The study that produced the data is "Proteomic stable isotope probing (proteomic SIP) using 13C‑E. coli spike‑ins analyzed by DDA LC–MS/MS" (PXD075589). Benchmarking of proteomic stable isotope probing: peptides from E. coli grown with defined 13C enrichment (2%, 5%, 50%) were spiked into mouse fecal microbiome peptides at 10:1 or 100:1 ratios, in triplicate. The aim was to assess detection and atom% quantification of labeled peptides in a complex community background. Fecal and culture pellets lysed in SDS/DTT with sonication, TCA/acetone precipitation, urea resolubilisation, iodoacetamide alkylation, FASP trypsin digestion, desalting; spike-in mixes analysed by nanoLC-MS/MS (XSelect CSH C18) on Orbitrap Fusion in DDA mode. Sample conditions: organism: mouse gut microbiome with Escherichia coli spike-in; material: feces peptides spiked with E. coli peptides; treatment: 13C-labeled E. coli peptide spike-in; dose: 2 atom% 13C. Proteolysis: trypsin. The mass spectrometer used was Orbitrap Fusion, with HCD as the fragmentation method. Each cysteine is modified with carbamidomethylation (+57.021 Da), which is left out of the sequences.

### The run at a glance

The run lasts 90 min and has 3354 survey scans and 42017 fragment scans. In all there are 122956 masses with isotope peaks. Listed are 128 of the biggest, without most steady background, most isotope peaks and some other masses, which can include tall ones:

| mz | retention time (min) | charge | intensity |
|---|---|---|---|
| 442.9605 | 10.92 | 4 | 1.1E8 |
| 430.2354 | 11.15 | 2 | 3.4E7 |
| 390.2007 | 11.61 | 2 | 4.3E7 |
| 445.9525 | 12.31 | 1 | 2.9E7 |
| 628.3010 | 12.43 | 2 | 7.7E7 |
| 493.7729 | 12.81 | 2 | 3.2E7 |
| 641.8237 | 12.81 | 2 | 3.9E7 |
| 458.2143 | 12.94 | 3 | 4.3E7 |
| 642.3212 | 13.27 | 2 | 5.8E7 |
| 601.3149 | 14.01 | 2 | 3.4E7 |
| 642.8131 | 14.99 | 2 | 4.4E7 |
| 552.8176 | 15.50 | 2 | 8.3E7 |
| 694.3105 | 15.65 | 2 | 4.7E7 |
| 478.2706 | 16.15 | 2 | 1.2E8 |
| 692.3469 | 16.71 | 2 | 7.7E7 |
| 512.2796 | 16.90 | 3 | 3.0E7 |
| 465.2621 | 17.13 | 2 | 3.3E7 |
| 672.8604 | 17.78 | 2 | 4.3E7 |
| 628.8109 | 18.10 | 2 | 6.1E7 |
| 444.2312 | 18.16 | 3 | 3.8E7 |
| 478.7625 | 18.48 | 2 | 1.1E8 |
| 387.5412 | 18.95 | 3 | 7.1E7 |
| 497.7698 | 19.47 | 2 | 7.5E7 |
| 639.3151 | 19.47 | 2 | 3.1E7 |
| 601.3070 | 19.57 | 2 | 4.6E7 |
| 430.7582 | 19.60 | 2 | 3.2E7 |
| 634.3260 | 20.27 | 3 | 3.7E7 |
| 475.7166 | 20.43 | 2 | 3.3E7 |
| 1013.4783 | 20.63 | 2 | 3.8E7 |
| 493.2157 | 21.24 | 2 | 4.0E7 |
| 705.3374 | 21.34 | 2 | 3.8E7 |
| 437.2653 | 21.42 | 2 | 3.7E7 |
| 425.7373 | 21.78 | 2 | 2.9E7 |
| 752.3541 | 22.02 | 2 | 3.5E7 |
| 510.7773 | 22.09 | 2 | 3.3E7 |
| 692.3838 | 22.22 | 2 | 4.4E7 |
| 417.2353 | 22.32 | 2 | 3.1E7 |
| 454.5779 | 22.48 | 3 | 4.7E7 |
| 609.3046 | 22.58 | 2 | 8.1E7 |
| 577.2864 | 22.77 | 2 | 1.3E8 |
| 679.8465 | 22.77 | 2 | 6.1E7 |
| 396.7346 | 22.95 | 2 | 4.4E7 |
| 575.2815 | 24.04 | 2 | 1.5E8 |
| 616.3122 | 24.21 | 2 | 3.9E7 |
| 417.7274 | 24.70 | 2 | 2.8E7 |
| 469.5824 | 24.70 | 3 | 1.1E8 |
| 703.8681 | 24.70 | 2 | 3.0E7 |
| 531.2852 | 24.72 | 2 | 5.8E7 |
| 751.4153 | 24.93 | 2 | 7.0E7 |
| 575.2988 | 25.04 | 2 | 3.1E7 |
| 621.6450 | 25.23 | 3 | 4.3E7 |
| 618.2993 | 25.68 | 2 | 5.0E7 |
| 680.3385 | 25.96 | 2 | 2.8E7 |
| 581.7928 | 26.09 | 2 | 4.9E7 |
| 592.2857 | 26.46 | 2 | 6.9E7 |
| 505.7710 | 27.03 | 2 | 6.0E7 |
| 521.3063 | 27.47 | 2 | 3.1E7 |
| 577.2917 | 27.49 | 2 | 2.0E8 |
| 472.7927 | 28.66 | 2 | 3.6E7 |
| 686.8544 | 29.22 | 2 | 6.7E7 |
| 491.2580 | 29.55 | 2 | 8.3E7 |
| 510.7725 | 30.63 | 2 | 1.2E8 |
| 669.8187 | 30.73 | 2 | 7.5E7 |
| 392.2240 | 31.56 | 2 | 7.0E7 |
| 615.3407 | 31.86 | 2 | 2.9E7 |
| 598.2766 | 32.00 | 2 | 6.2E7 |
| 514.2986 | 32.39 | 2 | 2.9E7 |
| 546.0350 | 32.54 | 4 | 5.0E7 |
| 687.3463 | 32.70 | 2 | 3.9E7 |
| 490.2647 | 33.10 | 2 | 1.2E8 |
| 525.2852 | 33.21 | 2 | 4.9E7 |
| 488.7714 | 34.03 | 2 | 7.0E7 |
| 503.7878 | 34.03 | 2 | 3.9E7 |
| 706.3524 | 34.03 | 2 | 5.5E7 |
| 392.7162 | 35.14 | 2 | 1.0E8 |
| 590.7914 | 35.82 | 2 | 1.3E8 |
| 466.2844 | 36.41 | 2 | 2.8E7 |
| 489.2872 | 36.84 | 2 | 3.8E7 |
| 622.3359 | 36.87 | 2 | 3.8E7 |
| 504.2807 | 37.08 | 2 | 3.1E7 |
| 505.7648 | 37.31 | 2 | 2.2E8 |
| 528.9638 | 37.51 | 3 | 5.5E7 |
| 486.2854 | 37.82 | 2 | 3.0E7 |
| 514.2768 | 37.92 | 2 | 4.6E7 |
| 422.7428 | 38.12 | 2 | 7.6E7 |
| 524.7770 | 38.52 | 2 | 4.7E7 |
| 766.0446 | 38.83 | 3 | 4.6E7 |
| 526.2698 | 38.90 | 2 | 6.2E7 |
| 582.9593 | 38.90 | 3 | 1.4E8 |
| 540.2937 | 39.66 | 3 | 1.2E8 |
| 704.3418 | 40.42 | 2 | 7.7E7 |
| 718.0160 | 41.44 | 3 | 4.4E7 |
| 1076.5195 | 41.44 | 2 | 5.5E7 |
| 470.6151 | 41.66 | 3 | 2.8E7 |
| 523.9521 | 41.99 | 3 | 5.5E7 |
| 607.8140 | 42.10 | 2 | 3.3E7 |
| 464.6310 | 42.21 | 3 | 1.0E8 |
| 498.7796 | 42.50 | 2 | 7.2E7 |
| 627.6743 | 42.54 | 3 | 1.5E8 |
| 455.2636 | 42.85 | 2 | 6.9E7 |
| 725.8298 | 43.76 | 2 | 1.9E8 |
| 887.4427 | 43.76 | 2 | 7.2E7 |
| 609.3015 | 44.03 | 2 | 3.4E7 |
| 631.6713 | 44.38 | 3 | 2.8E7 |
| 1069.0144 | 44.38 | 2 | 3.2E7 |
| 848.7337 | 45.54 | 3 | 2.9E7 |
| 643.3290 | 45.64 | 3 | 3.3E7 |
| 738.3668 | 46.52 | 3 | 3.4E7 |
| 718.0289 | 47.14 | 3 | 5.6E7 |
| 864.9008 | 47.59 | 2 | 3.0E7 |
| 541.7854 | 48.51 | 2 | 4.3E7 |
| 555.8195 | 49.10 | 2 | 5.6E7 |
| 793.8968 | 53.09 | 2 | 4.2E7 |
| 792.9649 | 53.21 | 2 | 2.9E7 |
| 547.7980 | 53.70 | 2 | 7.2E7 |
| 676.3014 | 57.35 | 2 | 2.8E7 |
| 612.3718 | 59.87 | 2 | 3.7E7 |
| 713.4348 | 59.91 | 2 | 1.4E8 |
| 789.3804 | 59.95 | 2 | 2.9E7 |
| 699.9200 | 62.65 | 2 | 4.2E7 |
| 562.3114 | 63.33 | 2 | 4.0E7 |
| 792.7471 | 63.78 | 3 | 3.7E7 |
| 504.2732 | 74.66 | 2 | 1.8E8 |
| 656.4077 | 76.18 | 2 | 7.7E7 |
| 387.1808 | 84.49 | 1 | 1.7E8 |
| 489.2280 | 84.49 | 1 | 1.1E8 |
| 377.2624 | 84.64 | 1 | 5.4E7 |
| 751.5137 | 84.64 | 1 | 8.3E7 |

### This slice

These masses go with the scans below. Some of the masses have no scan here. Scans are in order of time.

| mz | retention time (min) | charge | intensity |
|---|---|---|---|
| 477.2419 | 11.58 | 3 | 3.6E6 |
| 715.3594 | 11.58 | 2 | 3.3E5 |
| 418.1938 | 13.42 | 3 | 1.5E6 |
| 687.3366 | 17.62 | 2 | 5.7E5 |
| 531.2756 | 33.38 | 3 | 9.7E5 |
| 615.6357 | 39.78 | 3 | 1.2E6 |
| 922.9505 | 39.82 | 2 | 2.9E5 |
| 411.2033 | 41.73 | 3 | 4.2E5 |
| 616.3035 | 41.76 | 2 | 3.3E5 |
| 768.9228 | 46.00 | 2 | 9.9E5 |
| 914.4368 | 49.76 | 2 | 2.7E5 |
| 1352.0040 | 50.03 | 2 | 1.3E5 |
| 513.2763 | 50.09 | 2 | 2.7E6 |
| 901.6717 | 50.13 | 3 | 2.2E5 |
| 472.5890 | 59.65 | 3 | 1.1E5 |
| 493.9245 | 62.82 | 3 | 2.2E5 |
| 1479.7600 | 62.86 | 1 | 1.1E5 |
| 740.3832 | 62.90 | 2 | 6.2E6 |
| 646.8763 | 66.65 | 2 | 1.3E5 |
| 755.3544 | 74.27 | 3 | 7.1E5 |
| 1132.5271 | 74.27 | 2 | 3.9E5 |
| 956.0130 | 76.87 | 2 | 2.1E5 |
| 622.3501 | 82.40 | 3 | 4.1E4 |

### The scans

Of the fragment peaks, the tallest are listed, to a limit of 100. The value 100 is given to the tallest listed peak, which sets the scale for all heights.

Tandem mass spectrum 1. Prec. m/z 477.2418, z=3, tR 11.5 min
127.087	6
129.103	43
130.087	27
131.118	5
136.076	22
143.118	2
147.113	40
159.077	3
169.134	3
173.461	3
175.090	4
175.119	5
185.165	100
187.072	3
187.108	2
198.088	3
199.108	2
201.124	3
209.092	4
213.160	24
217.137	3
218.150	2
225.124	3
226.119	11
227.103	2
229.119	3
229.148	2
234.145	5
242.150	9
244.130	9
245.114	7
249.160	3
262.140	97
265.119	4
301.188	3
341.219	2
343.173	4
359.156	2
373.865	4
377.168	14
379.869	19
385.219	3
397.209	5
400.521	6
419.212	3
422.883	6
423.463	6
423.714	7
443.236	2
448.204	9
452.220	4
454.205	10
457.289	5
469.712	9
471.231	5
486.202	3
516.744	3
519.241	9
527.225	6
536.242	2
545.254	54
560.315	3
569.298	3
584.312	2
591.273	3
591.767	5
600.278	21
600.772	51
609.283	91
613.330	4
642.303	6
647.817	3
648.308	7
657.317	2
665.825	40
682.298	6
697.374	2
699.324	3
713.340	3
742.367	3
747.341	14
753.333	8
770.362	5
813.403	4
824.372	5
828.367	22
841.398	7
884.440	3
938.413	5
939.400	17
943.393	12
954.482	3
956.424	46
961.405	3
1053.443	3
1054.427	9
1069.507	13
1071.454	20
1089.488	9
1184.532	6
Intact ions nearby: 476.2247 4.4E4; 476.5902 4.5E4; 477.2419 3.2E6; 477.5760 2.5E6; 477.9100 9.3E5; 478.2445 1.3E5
Rank 1: VLQGERPMAADN[Deamidated]K (confident)
Fragment annotation: y1 at 147.113, y2 at 262.140, y3 at 377.168, y4 at 448.204, y5 at 519.241, y7 at 747.341, y8²⁺ at 452.220, y9²⁺ at 516.744, y10²⁺ at 545.254, y11²⁺ at 609.283, y12²⁺ at 665.825, b2 at 213.160, b3 at 341.219, b12²⁺ at 642.303, y1-H2O at 129.103, y1-NH3 at 130.087, y2-H2O at 244.130, y2-NH3 at 245.114, y3-H2O at 359.156, y11-H2O²⁺ at 600.278, y11-NH3²⁺ at 600.772, y12-NH3²⁺ at 657.317, a2 at 185.165, GE-CO internal at 159.077, GE internal at 187.072, LQ internal at 242.150, GER internal at 343.173, QGER internal at 471.231, PMAAD internal at 486.202

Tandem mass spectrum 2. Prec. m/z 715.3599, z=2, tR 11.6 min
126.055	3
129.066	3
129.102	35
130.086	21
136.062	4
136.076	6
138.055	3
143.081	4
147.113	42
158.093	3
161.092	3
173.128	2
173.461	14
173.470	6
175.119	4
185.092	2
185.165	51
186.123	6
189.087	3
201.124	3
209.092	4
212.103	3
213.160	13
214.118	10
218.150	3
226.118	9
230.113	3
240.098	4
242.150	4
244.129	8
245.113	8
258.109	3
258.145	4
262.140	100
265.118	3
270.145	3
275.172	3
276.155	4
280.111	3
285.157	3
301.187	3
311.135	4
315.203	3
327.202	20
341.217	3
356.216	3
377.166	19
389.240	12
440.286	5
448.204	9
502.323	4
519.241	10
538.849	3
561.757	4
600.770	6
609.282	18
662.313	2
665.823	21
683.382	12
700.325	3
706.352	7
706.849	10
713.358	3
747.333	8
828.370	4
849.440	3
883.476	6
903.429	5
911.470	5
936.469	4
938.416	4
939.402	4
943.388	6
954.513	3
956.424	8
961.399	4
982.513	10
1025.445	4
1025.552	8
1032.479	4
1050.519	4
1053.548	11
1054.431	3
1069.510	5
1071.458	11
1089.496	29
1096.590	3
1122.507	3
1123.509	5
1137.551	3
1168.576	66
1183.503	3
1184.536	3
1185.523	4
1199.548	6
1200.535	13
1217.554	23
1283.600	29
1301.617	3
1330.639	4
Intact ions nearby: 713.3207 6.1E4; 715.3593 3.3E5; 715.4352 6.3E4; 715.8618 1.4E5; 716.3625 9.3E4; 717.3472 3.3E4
The same neutral mass as scan 1, at another charge and at about the same time. Shared peaks include scan 1's y1, y2, y3, y4, y5, y7, y11²⁺ and y12²⁺.
Rank 1: VLQGERPMAADN[Deamidated]K (confident)
Fragment annotation: y1 at 147.113, y2 at 262.140, y3 at 377.166, y4 at 448.204, y5 at 519.241, y7 at 747.333, y8 at 903.429, y9 at 1032.479, y10 at 1089.496, y11 at 1217.554, y11²⁺ at 609.282, y12 at 1330.639, y12²⁺ at 665.823, b2 at 213.160, b3 at 341.217, b6 at 683.382, b8 at 911.470, b9 at 982.513, b10 at 1053.548, b11 at 1168.576, b12 at 1283.600, y1-H2O at 129.102, y1-NH3 at 130.086, y2-H2O at 244.129, y2-NH3 at 245.113, y11-H2O at 1199.548, y11-NH3 at 1200.535, y11-NH3²⁺ at 600.770, a2 at 185.165, a8 at 883.476, a9 at 954.513, a10 at 1025.552, prec-H2O²⁺ at 706.352, prec-NH3²⁺ at 706.849, AA internal at 143.081, LQ internal at 242.150, AAD internal at 258.109

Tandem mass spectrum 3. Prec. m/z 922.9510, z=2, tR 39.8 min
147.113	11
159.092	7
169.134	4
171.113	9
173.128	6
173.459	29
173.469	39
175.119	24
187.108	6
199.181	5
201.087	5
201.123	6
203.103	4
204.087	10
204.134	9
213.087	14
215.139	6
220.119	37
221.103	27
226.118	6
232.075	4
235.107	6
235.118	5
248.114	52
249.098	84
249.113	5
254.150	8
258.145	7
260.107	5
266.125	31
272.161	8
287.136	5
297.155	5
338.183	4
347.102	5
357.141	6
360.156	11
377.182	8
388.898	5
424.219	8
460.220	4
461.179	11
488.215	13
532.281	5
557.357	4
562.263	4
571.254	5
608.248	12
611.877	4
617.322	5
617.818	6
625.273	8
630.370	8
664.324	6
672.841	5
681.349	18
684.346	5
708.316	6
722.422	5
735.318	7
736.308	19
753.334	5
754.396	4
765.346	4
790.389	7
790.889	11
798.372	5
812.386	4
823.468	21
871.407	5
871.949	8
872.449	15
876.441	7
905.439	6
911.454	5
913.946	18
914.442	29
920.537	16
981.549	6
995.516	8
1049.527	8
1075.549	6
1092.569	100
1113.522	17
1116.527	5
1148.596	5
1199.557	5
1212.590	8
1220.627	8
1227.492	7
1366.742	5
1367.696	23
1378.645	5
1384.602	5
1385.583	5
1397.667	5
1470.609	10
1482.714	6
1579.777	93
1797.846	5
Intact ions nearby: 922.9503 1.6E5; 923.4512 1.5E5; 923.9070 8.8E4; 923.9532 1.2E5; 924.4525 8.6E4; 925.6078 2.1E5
Rank 1: QHPDFQPGDTITVAYR (confident)
Fragment annotation: y1 at 175.119, y2 at 338.183, y6 at 722.422, y7 at 823.468, y9 at 995.516, y10 at 1092.569, y11 at 1220.627, y12 at 1367.696, y12²⁺ at 684.346, y13 at 1482.714, y14 at 1579.777, y14²⁺ at 790.389, b2 at 266.125, b5 at 625.273, b6 at 753.334, y10-NH3 at 1075.549, b2-H2O at 248.114, b2-NH3 at 249.098, b4-NH3 at 461.179, b5-NH3 at 608.248, b6-H2O at 735.318, b6-NH3 at 736.308, prec-H2O²⁺ at 913.946, prec-NH3²⁺ at 914.442, VA internal at 171.113, TV-CO internal at 173.128, TV internal at 201.123, PD internal at 213.087, TI internal at 215.139, QP internal at 226.118, AY internal at 235.107, HP internal at 235.118, TVA-H2O internal at 254.150, TVA internal at 272.161, PDF internal at 360.156, PDFQ internal at 488.215, y14²⁺ M+1 at 790.889
Probably co-isolated: ADCTGQVSDINLM[Oxidation]GYGK, 2+, precursor 922.91. Ions: y1 at 147.113, y2 at 204.134, b3 at 347.102, y4 at 424.219, y5 at 571.254, y10 at 1113.522, y11 at 1212.590, y13 at 1397.667

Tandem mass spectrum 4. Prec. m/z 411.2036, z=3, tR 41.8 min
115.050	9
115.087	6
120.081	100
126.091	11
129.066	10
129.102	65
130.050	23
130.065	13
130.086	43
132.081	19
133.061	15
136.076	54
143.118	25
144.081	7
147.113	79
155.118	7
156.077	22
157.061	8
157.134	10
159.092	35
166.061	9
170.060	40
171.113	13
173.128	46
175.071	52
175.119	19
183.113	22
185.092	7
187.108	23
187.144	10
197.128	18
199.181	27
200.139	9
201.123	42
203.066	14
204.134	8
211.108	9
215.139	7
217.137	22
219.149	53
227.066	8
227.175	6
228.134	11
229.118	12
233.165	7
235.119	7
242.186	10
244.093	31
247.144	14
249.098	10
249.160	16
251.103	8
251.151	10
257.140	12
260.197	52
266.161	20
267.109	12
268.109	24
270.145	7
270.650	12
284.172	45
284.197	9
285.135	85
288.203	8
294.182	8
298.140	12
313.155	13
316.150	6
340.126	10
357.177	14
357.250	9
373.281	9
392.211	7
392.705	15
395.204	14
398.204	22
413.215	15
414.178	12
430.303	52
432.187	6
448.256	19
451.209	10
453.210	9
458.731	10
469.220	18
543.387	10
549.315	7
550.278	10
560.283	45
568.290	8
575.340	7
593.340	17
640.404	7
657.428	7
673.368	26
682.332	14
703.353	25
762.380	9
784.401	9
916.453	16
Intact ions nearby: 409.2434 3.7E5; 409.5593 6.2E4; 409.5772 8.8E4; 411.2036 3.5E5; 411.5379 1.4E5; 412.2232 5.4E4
Rank 1: DSLDQIFEHK (confident)
Fragment annotation: y1 at 147.113, y2 at 284.172, y3 at 413.215, y4 at 560.283, y5 at 673.368, y7 at 916.453, y7²⁺ at 458.731, b2 at 203.066, b3 at 316.150, y1-H2O at 129.102, y1-NH3 at 130.086, y2-H2O at 266.161, y3-H2O at 395.204, y6-NH3 at 784.401, y6-H2O²⁺ at 392.211, y6-NH3²⁺ at 392.705, y9-NH3²⁺ at 550.278, b3-H2O at 298.140, a2 at 175.071, LDQ internal at 357.177, FEH internal at 414.178, immonium F at 120.081

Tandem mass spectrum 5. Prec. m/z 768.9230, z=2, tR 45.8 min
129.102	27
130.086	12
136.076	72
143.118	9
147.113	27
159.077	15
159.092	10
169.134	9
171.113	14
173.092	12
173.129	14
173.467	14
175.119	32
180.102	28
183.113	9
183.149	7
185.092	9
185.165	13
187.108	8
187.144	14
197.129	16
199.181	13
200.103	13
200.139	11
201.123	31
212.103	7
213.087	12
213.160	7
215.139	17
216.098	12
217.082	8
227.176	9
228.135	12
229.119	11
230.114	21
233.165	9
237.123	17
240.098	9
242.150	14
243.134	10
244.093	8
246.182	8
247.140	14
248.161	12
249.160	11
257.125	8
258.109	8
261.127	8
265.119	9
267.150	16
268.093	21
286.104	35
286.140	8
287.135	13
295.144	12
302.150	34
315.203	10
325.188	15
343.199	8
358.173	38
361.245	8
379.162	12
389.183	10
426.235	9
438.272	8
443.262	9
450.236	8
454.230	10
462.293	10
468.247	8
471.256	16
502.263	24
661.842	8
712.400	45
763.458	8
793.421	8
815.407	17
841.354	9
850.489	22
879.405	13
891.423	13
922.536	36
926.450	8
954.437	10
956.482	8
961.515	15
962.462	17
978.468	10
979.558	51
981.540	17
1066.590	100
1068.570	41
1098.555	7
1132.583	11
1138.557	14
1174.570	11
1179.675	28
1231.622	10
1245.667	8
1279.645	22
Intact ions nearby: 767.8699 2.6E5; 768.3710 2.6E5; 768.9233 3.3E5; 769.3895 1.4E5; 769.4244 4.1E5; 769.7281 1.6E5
Rank 1: TGAQISGPIPLPTER (confident)
Fragment annotation: y1 at 175.119, y4 at 502.263, y6 at 712.400, y8 at 922.536, y9 at 979.558, y10 at 1066.590, y11 at 1179.675, b2 at 159.077, b3 at 230.114, b4 at 358.173, b5 at 471.256, y2-NH3 at 287.135, b3-H2O at 212.103, b5-NH3 at 454.230, a5 at 443.262, GAQ internal at 257.125

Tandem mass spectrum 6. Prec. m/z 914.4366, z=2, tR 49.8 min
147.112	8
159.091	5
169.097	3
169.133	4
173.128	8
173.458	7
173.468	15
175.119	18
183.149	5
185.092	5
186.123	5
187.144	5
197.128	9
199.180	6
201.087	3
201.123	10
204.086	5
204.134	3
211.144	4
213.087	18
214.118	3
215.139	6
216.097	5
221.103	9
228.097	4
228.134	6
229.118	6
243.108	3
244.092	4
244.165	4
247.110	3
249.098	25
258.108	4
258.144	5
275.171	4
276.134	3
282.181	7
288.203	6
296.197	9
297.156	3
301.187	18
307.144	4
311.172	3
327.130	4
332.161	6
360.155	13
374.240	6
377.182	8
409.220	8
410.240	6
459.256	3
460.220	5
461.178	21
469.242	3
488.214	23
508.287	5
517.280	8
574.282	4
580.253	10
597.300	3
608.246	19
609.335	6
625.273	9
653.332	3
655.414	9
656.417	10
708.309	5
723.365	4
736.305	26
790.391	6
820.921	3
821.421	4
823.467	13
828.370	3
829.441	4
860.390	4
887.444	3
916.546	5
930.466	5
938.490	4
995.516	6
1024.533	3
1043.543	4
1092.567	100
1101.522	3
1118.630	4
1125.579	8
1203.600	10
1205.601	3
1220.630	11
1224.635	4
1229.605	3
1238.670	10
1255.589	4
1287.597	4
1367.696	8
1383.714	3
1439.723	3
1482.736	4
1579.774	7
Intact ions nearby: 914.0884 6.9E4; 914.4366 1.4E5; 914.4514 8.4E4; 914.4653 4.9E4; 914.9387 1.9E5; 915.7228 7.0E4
Compared with scan 3, this peptide measures about 17.03 Da lighter. Shared peaks include that scan's y1, y7, y9, y10, y11, y12, y14 and y14²⁺. Moved by the same mass: scan 3's b2 to 249.098, b5 to 608.246, b6 to 736.305.
Rank 1: [Gln->pyro-Glu]-QHPDFQPGDTITVAYR (confident)
Fragment annotation: y1 at 175.119, y3 at 409.220, y4 at 508.287, y5 at 609.335, y7 at 823.467, y8 at 938.490, y9 at 995.516, y10 at 1092.567, y11 at 1220.630, y12 at 1367.696, y14 at 1579.774, y14²⁺ at 790.391, b2 at 249.098, b4 at 461.178, b5 at 608.246, b6 at 736.305, y11-NH3 at 1203.600, a2 at 221.103, a5 at 580.253, a6 at 708.309, PDF internal at 360.155, PDFQ internal at 488.214

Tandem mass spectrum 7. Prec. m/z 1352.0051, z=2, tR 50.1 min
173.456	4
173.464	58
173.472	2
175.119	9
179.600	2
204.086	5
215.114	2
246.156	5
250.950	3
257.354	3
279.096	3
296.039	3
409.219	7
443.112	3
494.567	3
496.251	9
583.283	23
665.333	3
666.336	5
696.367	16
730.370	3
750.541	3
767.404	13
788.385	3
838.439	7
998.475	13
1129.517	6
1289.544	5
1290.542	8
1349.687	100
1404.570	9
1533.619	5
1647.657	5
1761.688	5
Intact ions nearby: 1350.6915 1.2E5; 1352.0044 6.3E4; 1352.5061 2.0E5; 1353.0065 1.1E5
Rank 1: YDTCNCQNNEDCMCAALSSYAR (confident)
Fragment annotation: y1 at 175.119, y2 at 246.156, y3 at 409.219, y4 at 496.251, y5 at 583.283, y6 at 696.367, y7 at 767.404, y8 at 838.439, y9 at 998.475, y10 at 1129.517, y11 at 1289.544, y12 at 1404.570, y13 at 1533.619, y14 at 1647.657, y15 at 1761.688, b2 at 279.096, y11 M+1 at 1290.542

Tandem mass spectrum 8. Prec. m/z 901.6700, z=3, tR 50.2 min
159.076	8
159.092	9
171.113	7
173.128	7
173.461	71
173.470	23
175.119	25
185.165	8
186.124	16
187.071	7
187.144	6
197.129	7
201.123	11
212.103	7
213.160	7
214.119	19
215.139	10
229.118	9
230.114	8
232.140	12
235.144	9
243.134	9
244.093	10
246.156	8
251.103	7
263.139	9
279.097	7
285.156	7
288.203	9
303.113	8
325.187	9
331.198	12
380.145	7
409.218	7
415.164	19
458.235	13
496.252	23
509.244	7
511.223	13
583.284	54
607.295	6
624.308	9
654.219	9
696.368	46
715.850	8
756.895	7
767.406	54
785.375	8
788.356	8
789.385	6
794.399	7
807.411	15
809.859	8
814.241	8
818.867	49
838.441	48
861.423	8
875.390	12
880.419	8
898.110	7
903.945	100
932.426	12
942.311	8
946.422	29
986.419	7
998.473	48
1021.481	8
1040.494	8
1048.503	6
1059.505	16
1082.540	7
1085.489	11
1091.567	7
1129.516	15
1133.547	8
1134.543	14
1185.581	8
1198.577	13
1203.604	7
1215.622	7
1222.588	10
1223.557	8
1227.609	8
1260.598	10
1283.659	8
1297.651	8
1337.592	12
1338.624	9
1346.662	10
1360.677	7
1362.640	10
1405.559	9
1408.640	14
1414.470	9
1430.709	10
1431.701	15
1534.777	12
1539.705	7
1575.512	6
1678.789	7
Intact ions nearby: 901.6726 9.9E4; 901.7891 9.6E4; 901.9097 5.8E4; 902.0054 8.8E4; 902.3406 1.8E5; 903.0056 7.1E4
The same neutral mass as scan 7, at another charge and at about the same time. Recurring here: that scan's y3, y4, y5, y6, y7, y8, y9 and y10.
Rank 1: YDTCNCQNNEDCMCAALSSYAR (confident)
Fragment annotation: y1 at 175.119, y2 at 246.156, y3 at 409.218, y4 at 496.252, y5 at 583.284, y6 at 696.368, y7 at 767.406, y8 at 838.441, y9 at 998.473, y10 at 1129.516, b2 at 279.097, b3 at 380.145, b5 at 654.219, b7 at 942.311, b11 at 1414.470, a2 at 251.103, CAA internal at 303.113

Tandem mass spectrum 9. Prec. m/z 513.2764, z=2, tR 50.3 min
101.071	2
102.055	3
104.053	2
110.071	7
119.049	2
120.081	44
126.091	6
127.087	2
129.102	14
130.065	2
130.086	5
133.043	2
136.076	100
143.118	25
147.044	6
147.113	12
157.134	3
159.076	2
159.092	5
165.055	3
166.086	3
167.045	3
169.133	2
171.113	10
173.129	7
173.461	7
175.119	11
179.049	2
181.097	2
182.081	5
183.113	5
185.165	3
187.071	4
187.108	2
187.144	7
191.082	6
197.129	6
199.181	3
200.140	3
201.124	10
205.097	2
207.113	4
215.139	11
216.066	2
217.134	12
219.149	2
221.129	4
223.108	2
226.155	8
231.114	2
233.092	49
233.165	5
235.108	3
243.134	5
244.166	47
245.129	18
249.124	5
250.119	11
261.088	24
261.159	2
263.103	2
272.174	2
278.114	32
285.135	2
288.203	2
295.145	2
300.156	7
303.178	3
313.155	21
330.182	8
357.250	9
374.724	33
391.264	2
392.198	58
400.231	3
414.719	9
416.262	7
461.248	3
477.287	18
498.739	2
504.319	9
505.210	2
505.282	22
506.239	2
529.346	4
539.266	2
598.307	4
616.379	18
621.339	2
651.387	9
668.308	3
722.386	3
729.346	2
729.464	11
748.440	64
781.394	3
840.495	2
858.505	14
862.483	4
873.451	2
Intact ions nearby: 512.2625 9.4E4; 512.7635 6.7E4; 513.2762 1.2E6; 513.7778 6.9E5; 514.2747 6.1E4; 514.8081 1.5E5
Rank 1: YNPFFIPK (confident)
Fragment annotation: y1 at 147.113, y2 at 244.166, y3 at 357.250, y4 at 504.319, y5 at 651.387, y6 at 748.440, y6²⁺ at 374.724, y7 at 862.483, b2 at 278.114, y1-H2O at 129.102, y1-NH3 at 130.086, y2-H2O at 226.155, b2-NH3 at 261.088, b4-NH3 at 505.210, a2 at 250.119, PF-CO internal at 217.134, FI-CO internal at 233.165, PF internal at 245.129, FI internal at 261.159, FF internal at 295.145, PFF internal at 392.198, PFFI internal at 505.282, NPFF internal at 506.239, immonium F at 120.081, immonium Y at 136.076

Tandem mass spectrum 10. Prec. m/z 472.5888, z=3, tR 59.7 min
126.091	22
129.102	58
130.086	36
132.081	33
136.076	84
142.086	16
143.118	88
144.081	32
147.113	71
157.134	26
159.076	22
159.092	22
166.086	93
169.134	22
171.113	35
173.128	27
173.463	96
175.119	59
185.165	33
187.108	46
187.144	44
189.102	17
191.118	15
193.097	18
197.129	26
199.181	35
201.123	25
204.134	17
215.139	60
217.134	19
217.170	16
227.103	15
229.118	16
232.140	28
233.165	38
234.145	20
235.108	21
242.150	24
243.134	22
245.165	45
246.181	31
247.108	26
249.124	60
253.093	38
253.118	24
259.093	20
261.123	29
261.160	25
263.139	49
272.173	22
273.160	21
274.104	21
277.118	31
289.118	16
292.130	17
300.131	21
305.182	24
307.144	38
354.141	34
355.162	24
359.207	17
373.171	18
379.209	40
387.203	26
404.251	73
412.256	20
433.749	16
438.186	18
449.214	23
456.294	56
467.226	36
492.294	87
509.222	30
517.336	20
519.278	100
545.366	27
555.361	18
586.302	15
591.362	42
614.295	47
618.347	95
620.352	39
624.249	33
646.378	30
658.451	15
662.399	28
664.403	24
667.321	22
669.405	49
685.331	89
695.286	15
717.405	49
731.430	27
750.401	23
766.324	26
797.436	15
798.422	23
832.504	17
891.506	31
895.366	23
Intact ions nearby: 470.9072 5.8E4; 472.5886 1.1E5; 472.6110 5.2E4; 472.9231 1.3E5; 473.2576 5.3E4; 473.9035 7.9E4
Rank 1: DHTLFALVDGTVK (confident)
Fragment annotation: y1 at 147.113, y2 at 246.181, y4 at 404.251, y5 at 519.278, y6 at 618.347, y7 at 731.430, b2 at 253.093, b3 at 354.141, b4 at 467.226, b5 at 614.295, b6 at 685.331, b7 at 798.422, y1-H2O at 129.102, y1-NH3 at 130.086, b4-H2O at 449.214, b6-H2O at 667.321, a5 at 586.302, DGT internal at 274.104, VDGT internal at 373.171

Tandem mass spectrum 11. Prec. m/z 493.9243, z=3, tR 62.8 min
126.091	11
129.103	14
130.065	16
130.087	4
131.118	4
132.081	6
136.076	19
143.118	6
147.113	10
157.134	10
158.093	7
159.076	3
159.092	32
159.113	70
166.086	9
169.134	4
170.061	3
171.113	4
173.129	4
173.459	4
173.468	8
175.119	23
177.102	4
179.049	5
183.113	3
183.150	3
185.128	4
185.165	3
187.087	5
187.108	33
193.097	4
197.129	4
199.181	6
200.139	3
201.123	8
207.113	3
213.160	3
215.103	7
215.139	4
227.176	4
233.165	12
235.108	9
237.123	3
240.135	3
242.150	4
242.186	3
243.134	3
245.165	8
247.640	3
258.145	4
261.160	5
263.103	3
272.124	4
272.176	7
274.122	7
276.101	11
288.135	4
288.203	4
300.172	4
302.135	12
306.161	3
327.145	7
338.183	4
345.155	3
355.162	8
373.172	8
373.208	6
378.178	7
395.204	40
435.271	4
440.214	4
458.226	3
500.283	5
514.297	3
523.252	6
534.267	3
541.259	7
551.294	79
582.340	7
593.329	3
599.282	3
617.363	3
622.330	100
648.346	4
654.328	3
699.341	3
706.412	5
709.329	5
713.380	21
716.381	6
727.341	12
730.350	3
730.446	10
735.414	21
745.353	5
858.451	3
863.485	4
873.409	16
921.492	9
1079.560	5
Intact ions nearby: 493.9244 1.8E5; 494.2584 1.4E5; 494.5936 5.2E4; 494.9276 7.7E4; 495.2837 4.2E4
Rank 1: SVDVGTWIAGVGYR (confident)
Fragment annotation: y1 at 175.119, y2 at 338.183, y3 at 395.204, y4²⁺ at 247.640, y5 at 551.294, y6 at 622.330, y7 at 735.414, y8 at 921.492, y10 at 1079.560, b2 at 187.108, b3 at 302.135, b5 at 458.226, b7 at 745.353, y1-NH3 at 158.093, y3-NH3 at 378.178, y5-NH3 at 534.267, b5-H2O at 440.214, b6-H2O at 541.259, b7-H2O at 727.341, a2 at 159.113, IA-CO internal at 157.134, GT internal at 159.076, IA internal at 185.128, VD internal at 215.103, VGT-H2O internal at 240.135, IAG internal at 242.150, VGT internal at 258.145, DVG internal at 272.124, WI-CO internal at 272.176, TW internal at 288.135, WI internal at 300.172, GTW-H2O internal at 327.145, GTW internal at 345.155, DVGT internal at 373.172, immonium Y at 136.076, immonium W at 159.092

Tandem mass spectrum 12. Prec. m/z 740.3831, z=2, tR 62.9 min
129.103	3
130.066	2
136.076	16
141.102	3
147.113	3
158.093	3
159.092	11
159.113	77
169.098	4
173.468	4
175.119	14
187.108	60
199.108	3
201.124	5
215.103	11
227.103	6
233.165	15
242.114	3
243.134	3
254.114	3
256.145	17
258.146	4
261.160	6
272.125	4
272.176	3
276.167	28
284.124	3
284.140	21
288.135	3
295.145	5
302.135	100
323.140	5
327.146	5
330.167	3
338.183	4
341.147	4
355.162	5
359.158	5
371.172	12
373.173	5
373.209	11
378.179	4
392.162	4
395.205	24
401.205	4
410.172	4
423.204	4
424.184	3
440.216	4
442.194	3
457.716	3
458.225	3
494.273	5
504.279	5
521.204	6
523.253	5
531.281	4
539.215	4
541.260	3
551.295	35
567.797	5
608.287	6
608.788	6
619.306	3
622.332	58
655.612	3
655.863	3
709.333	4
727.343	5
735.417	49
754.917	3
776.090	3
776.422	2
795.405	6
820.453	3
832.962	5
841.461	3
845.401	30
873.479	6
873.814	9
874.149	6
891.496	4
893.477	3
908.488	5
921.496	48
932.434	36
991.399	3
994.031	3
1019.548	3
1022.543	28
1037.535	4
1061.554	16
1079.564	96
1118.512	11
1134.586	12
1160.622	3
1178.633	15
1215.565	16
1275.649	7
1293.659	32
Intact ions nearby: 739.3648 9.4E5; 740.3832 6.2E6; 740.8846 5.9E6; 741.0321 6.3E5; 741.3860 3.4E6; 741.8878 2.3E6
Same neutral mass as scan 11, at another charge and at about the same time. Shared peaks include scan 11's y1, y2, y3, y5, y6, y7, y8 and y10.
Rank 1: SVDVGTWIAGVGYR (confident)
Fragment annotation: y1 at 175.119, y2 at 338.183, y3 at 395.205, y4 at 494.273, y5 at 551.295, y6 at 622.332, y7 at 735.417, y8 at 921.496, y9 at 1022.543, y10 at 1079.564, y11 at 1178.633, y12 at 1293.659, b2 at 187.108, b3 at 302.135, b4 at 401.205, b5 at 458.225, y1-NH3 at 158.093, y3-NH3 at 378.179, y10-H2O at 1061.554, y10-H2O²⁺ at 531.281, y11-H2O at 1160.622, y12-H2O at 1275.649, b2-H2O at 169.098, b3-H2O at 284.124, b5-H2O at 440.216, b6-H2O at 541.260, b7-H2O at 727.343, a2 at 159.113, a4 at 373.209, VD internal at 215.103, VGT internal at 258.146, DVG internal at 272.125, TW internal at 288.135, DVGT internal at 373.173, immonium Y at 136.076, immonium W at 159.092

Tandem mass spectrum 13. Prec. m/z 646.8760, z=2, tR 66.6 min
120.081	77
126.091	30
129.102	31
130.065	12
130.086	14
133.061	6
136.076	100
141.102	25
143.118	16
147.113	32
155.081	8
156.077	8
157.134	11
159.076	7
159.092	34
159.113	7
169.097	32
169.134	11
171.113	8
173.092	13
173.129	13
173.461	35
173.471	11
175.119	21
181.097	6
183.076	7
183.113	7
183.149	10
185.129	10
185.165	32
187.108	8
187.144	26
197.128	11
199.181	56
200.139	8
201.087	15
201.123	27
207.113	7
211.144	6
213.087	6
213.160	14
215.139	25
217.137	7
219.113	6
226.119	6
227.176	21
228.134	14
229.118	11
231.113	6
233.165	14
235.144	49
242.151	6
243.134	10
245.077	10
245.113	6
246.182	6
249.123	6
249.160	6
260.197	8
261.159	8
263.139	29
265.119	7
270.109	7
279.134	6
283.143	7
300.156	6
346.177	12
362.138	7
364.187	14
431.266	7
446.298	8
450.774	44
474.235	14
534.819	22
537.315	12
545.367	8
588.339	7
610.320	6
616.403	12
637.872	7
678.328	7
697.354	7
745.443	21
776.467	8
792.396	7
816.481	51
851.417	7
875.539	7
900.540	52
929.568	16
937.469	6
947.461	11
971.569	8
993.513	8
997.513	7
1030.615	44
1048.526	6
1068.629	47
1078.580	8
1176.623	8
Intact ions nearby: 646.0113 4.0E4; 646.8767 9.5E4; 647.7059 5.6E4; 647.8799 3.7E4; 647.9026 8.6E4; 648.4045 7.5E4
Rank 1: VYTLAEAVSLVK (confident)
Fragment annotation: y1 at 147.113, y2 at 246.182, y4 at 446.298, y5 at 545.367, y6 at 616.403, y7 at 745.443, y8 at 816.481, y9 at 929.568, y10 at 1030.615, b2 at 263.139, b3 at 364.187, y1-H2O at 129.102, y1-NH3 at 130.086, y11-H2O²⁺ at 588.339, b3-H2O at 346.177, a2 at 235.144, prec-H2O²⁺ at 637.872, EAV internal at 300.156, immonium Y at 136.076

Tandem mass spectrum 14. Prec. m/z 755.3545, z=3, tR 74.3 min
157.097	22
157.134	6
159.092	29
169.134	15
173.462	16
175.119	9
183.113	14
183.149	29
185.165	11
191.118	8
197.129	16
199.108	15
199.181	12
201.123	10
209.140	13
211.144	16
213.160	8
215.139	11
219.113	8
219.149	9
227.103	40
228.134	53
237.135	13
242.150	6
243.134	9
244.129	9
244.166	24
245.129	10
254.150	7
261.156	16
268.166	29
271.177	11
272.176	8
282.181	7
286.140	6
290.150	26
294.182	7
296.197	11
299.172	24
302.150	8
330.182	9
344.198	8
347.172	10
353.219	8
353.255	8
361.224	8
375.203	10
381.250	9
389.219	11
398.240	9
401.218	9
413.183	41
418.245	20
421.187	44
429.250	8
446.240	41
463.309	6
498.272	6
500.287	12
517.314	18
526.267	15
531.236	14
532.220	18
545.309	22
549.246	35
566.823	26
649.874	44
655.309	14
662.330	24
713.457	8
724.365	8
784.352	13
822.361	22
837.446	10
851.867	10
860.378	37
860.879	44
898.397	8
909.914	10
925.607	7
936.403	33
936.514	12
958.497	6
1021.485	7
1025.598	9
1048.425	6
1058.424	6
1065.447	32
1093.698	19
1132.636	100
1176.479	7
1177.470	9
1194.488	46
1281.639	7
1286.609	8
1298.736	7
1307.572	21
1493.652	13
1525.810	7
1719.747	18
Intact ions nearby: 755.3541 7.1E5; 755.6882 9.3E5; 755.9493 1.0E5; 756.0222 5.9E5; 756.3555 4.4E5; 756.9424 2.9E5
Rank 1: GVAAFVPEWLEENCIQCNK (confident)
Fragment annotation: y2 at 261.156, y3 at 421.187, y4 at 549.246, y5 at 662.330, y6 at 822.361, y7 at 936.403, y8 at 1065.447, y9 at 1194.488, y10 at 1307.572, y11 at 1493.652, y13 at 1719.747, y13²⁺ at 860.378, y14²⁺ at 909.914, b2 at 157.097, b3 at 228.134, b4 at 299.172, b5 at 446.240, b6 at 545.309, y2-NH3 at 244.129, y4-H2O at 531.236, y4-NH3 at 532.220, y8-NH3 at 1048.425, y9-H2O at 1176.479, y9-NH3 at 1177.470, y13-NH3²⁺ at 851.867, a4 at 271.177, a5 at 418.245, a6 at 517.314, VAA internal at 242.150, AAF internal at 290.150, FVP internal at 344.198, VAAF internal at 389.219, PEW internal at 413.183, PEWL internal at 526.267, PEWLE internal at 655.309, PEWLEE internal at 784.352, immonium W at 159.092, y13²⁺ M+1 at 860.879

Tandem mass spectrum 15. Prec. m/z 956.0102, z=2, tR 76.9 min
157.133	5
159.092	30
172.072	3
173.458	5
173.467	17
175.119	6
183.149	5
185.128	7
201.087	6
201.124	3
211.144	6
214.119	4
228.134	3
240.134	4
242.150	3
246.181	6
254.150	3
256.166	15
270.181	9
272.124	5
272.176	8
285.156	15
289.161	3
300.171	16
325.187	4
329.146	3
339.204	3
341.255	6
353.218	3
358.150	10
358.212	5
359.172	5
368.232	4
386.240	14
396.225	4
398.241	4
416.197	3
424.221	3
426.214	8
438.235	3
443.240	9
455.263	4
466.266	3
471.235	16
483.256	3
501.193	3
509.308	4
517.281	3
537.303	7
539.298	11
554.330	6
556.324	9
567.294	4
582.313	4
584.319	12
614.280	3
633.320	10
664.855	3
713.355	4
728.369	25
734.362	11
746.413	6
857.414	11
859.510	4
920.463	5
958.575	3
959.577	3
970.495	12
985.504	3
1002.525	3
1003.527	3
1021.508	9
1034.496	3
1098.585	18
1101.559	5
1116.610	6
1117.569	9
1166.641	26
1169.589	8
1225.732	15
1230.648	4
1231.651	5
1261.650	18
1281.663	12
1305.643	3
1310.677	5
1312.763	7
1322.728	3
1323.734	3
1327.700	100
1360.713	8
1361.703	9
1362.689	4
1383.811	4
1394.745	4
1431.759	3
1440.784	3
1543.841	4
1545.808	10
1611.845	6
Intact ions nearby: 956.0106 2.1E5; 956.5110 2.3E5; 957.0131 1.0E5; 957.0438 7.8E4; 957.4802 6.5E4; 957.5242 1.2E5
Rank 1: LWGNIPLFLEPVNENR (confident)
Fragment annotation: y1 at 175.119, y2 at 289.161, y6 at 728.369, y7 at 857.414, y8 at 970.495, y9 at 1117.569, y10 at 1230.648, y11 at 1327.700, y12 at 1440.784, y14 at 1611.845, b2 at 300.171, b4 at 471.235, b5 at 584.319, y11-NH3 at 1310.677, b5-NH3 at 567.294, a2 at 272.176, a4 at 443.240, a5 at 556.324, GNI internal at 285.156, NIP internal at 325.187, WGN internal at 358.150, PLF internal at 358.212, immonium W at 159.092, y10 M+1 at 1231.651

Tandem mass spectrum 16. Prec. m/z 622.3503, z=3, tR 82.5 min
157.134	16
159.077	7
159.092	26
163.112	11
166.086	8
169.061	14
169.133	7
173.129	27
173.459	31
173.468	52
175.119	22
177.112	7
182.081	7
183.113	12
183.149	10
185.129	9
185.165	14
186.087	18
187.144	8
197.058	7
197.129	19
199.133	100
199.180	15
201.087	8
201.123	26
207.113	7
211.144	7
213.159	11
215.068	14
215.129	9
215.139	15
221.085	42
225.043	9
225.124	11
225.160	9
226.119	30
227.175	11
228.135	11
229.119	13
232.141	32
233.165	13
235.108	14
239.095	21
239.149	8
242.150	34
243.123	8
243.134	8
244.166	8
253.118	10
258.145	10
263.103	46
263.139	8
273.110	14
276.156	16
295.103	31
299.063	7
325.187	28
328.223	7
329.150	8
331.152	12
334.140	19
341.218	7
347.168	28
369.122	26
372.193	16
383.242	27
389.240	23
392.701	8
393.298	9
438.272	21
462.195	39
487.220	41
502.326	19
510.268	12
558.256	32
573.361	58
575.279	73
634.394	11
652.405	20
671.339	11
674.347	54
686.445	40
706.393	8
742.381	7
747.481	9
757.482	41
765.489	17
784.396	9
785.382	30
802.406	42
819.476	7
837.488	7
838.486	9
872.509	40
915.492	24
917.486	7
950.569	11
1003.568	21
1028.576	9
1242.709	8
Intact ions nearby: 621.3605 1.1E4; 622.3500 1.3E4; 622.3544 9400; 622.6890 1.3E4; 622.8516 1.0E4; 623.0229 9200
Rank 1: ANPQVITLLLQVLDDGR (probable)
Fragment annotation: y1 at 175.119, y2 at 232.141, y3 at 347.168, y4 at 462.195, y5 at 575.279, y6 at 674.347, y7 at 802.406, y8 at 915.492, y9 at 1028.576, y11 at 1242.709, b2 at 186.087, b5 at 510.268, b8 at 837.488, b9 at 950.569, y5-NH3 at 558.256, y7-H2O at 784.396, y7-NH3 at 785.382, y7-H2O²⁺ at 392.701, b2-NH3 at 169.061, b7-H2O at 706.393, b8-H2O at 819.476, PQV internal at 325.187, ITL internal at 328.223, QVI internal at 341.218, PQVI internal at 438.272, PQVITL internal at 652.405

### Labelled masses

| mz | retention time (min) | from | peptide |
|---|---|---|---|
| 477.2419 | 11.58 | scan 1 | VLQGERPMAADN[Deamidated]K |
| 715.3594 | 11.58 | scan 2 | VLQGERPMAADN[Deamidated]K |
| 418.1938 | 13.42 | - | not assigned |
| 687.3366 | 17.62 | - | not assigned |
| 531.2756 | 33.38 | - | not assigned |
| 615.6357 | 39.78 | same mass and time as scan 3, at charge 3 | QHPDFQPGDTITVAYR |
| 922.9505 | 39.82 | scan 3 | QHPDFQPGDTITVAYR |
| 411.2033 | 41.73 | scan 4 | DSLDQIFEHK |
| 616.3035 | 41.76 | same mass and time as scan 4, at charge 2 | DSLDQIFEHK |
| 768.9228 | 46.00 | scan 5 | TGAQISGPIPLPTER |
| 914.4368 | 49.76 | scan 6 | [Gln->pyro-Glu]-QHPDFQPGDTITVAYR |
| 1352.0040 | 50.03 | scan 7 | YDTCNCQNNEDCMCAALSSYAR |
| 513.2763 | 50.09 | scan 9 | YNPFFIPK |
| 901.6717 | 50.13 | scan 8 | YDTCNCQNNEDCMCAALSSYAR |
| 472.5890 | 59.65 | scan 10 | DHTLFALVDGTVK |
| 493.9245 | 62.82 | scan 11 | SVDVGTWIAGVGYR |
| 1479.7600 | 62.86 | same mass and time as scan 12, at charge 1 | SVDVGTWIAGVGYR |
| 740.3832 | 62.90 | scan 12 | SVDVGTWIAGVGYR |
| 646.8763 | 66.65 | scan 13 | VYTLAEAVSLVK |
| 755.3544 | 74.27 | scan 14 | GVAAFVPEWLEENCIQCNK |
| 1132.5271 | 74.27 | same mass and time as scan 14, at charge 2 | GVAAFVPEWLEENCIQCNK |
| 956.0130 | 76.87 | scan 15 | LWGNIPLFLEPVNENR |
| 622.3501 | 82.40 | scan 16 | ANPQVITLLLQVLDDGR |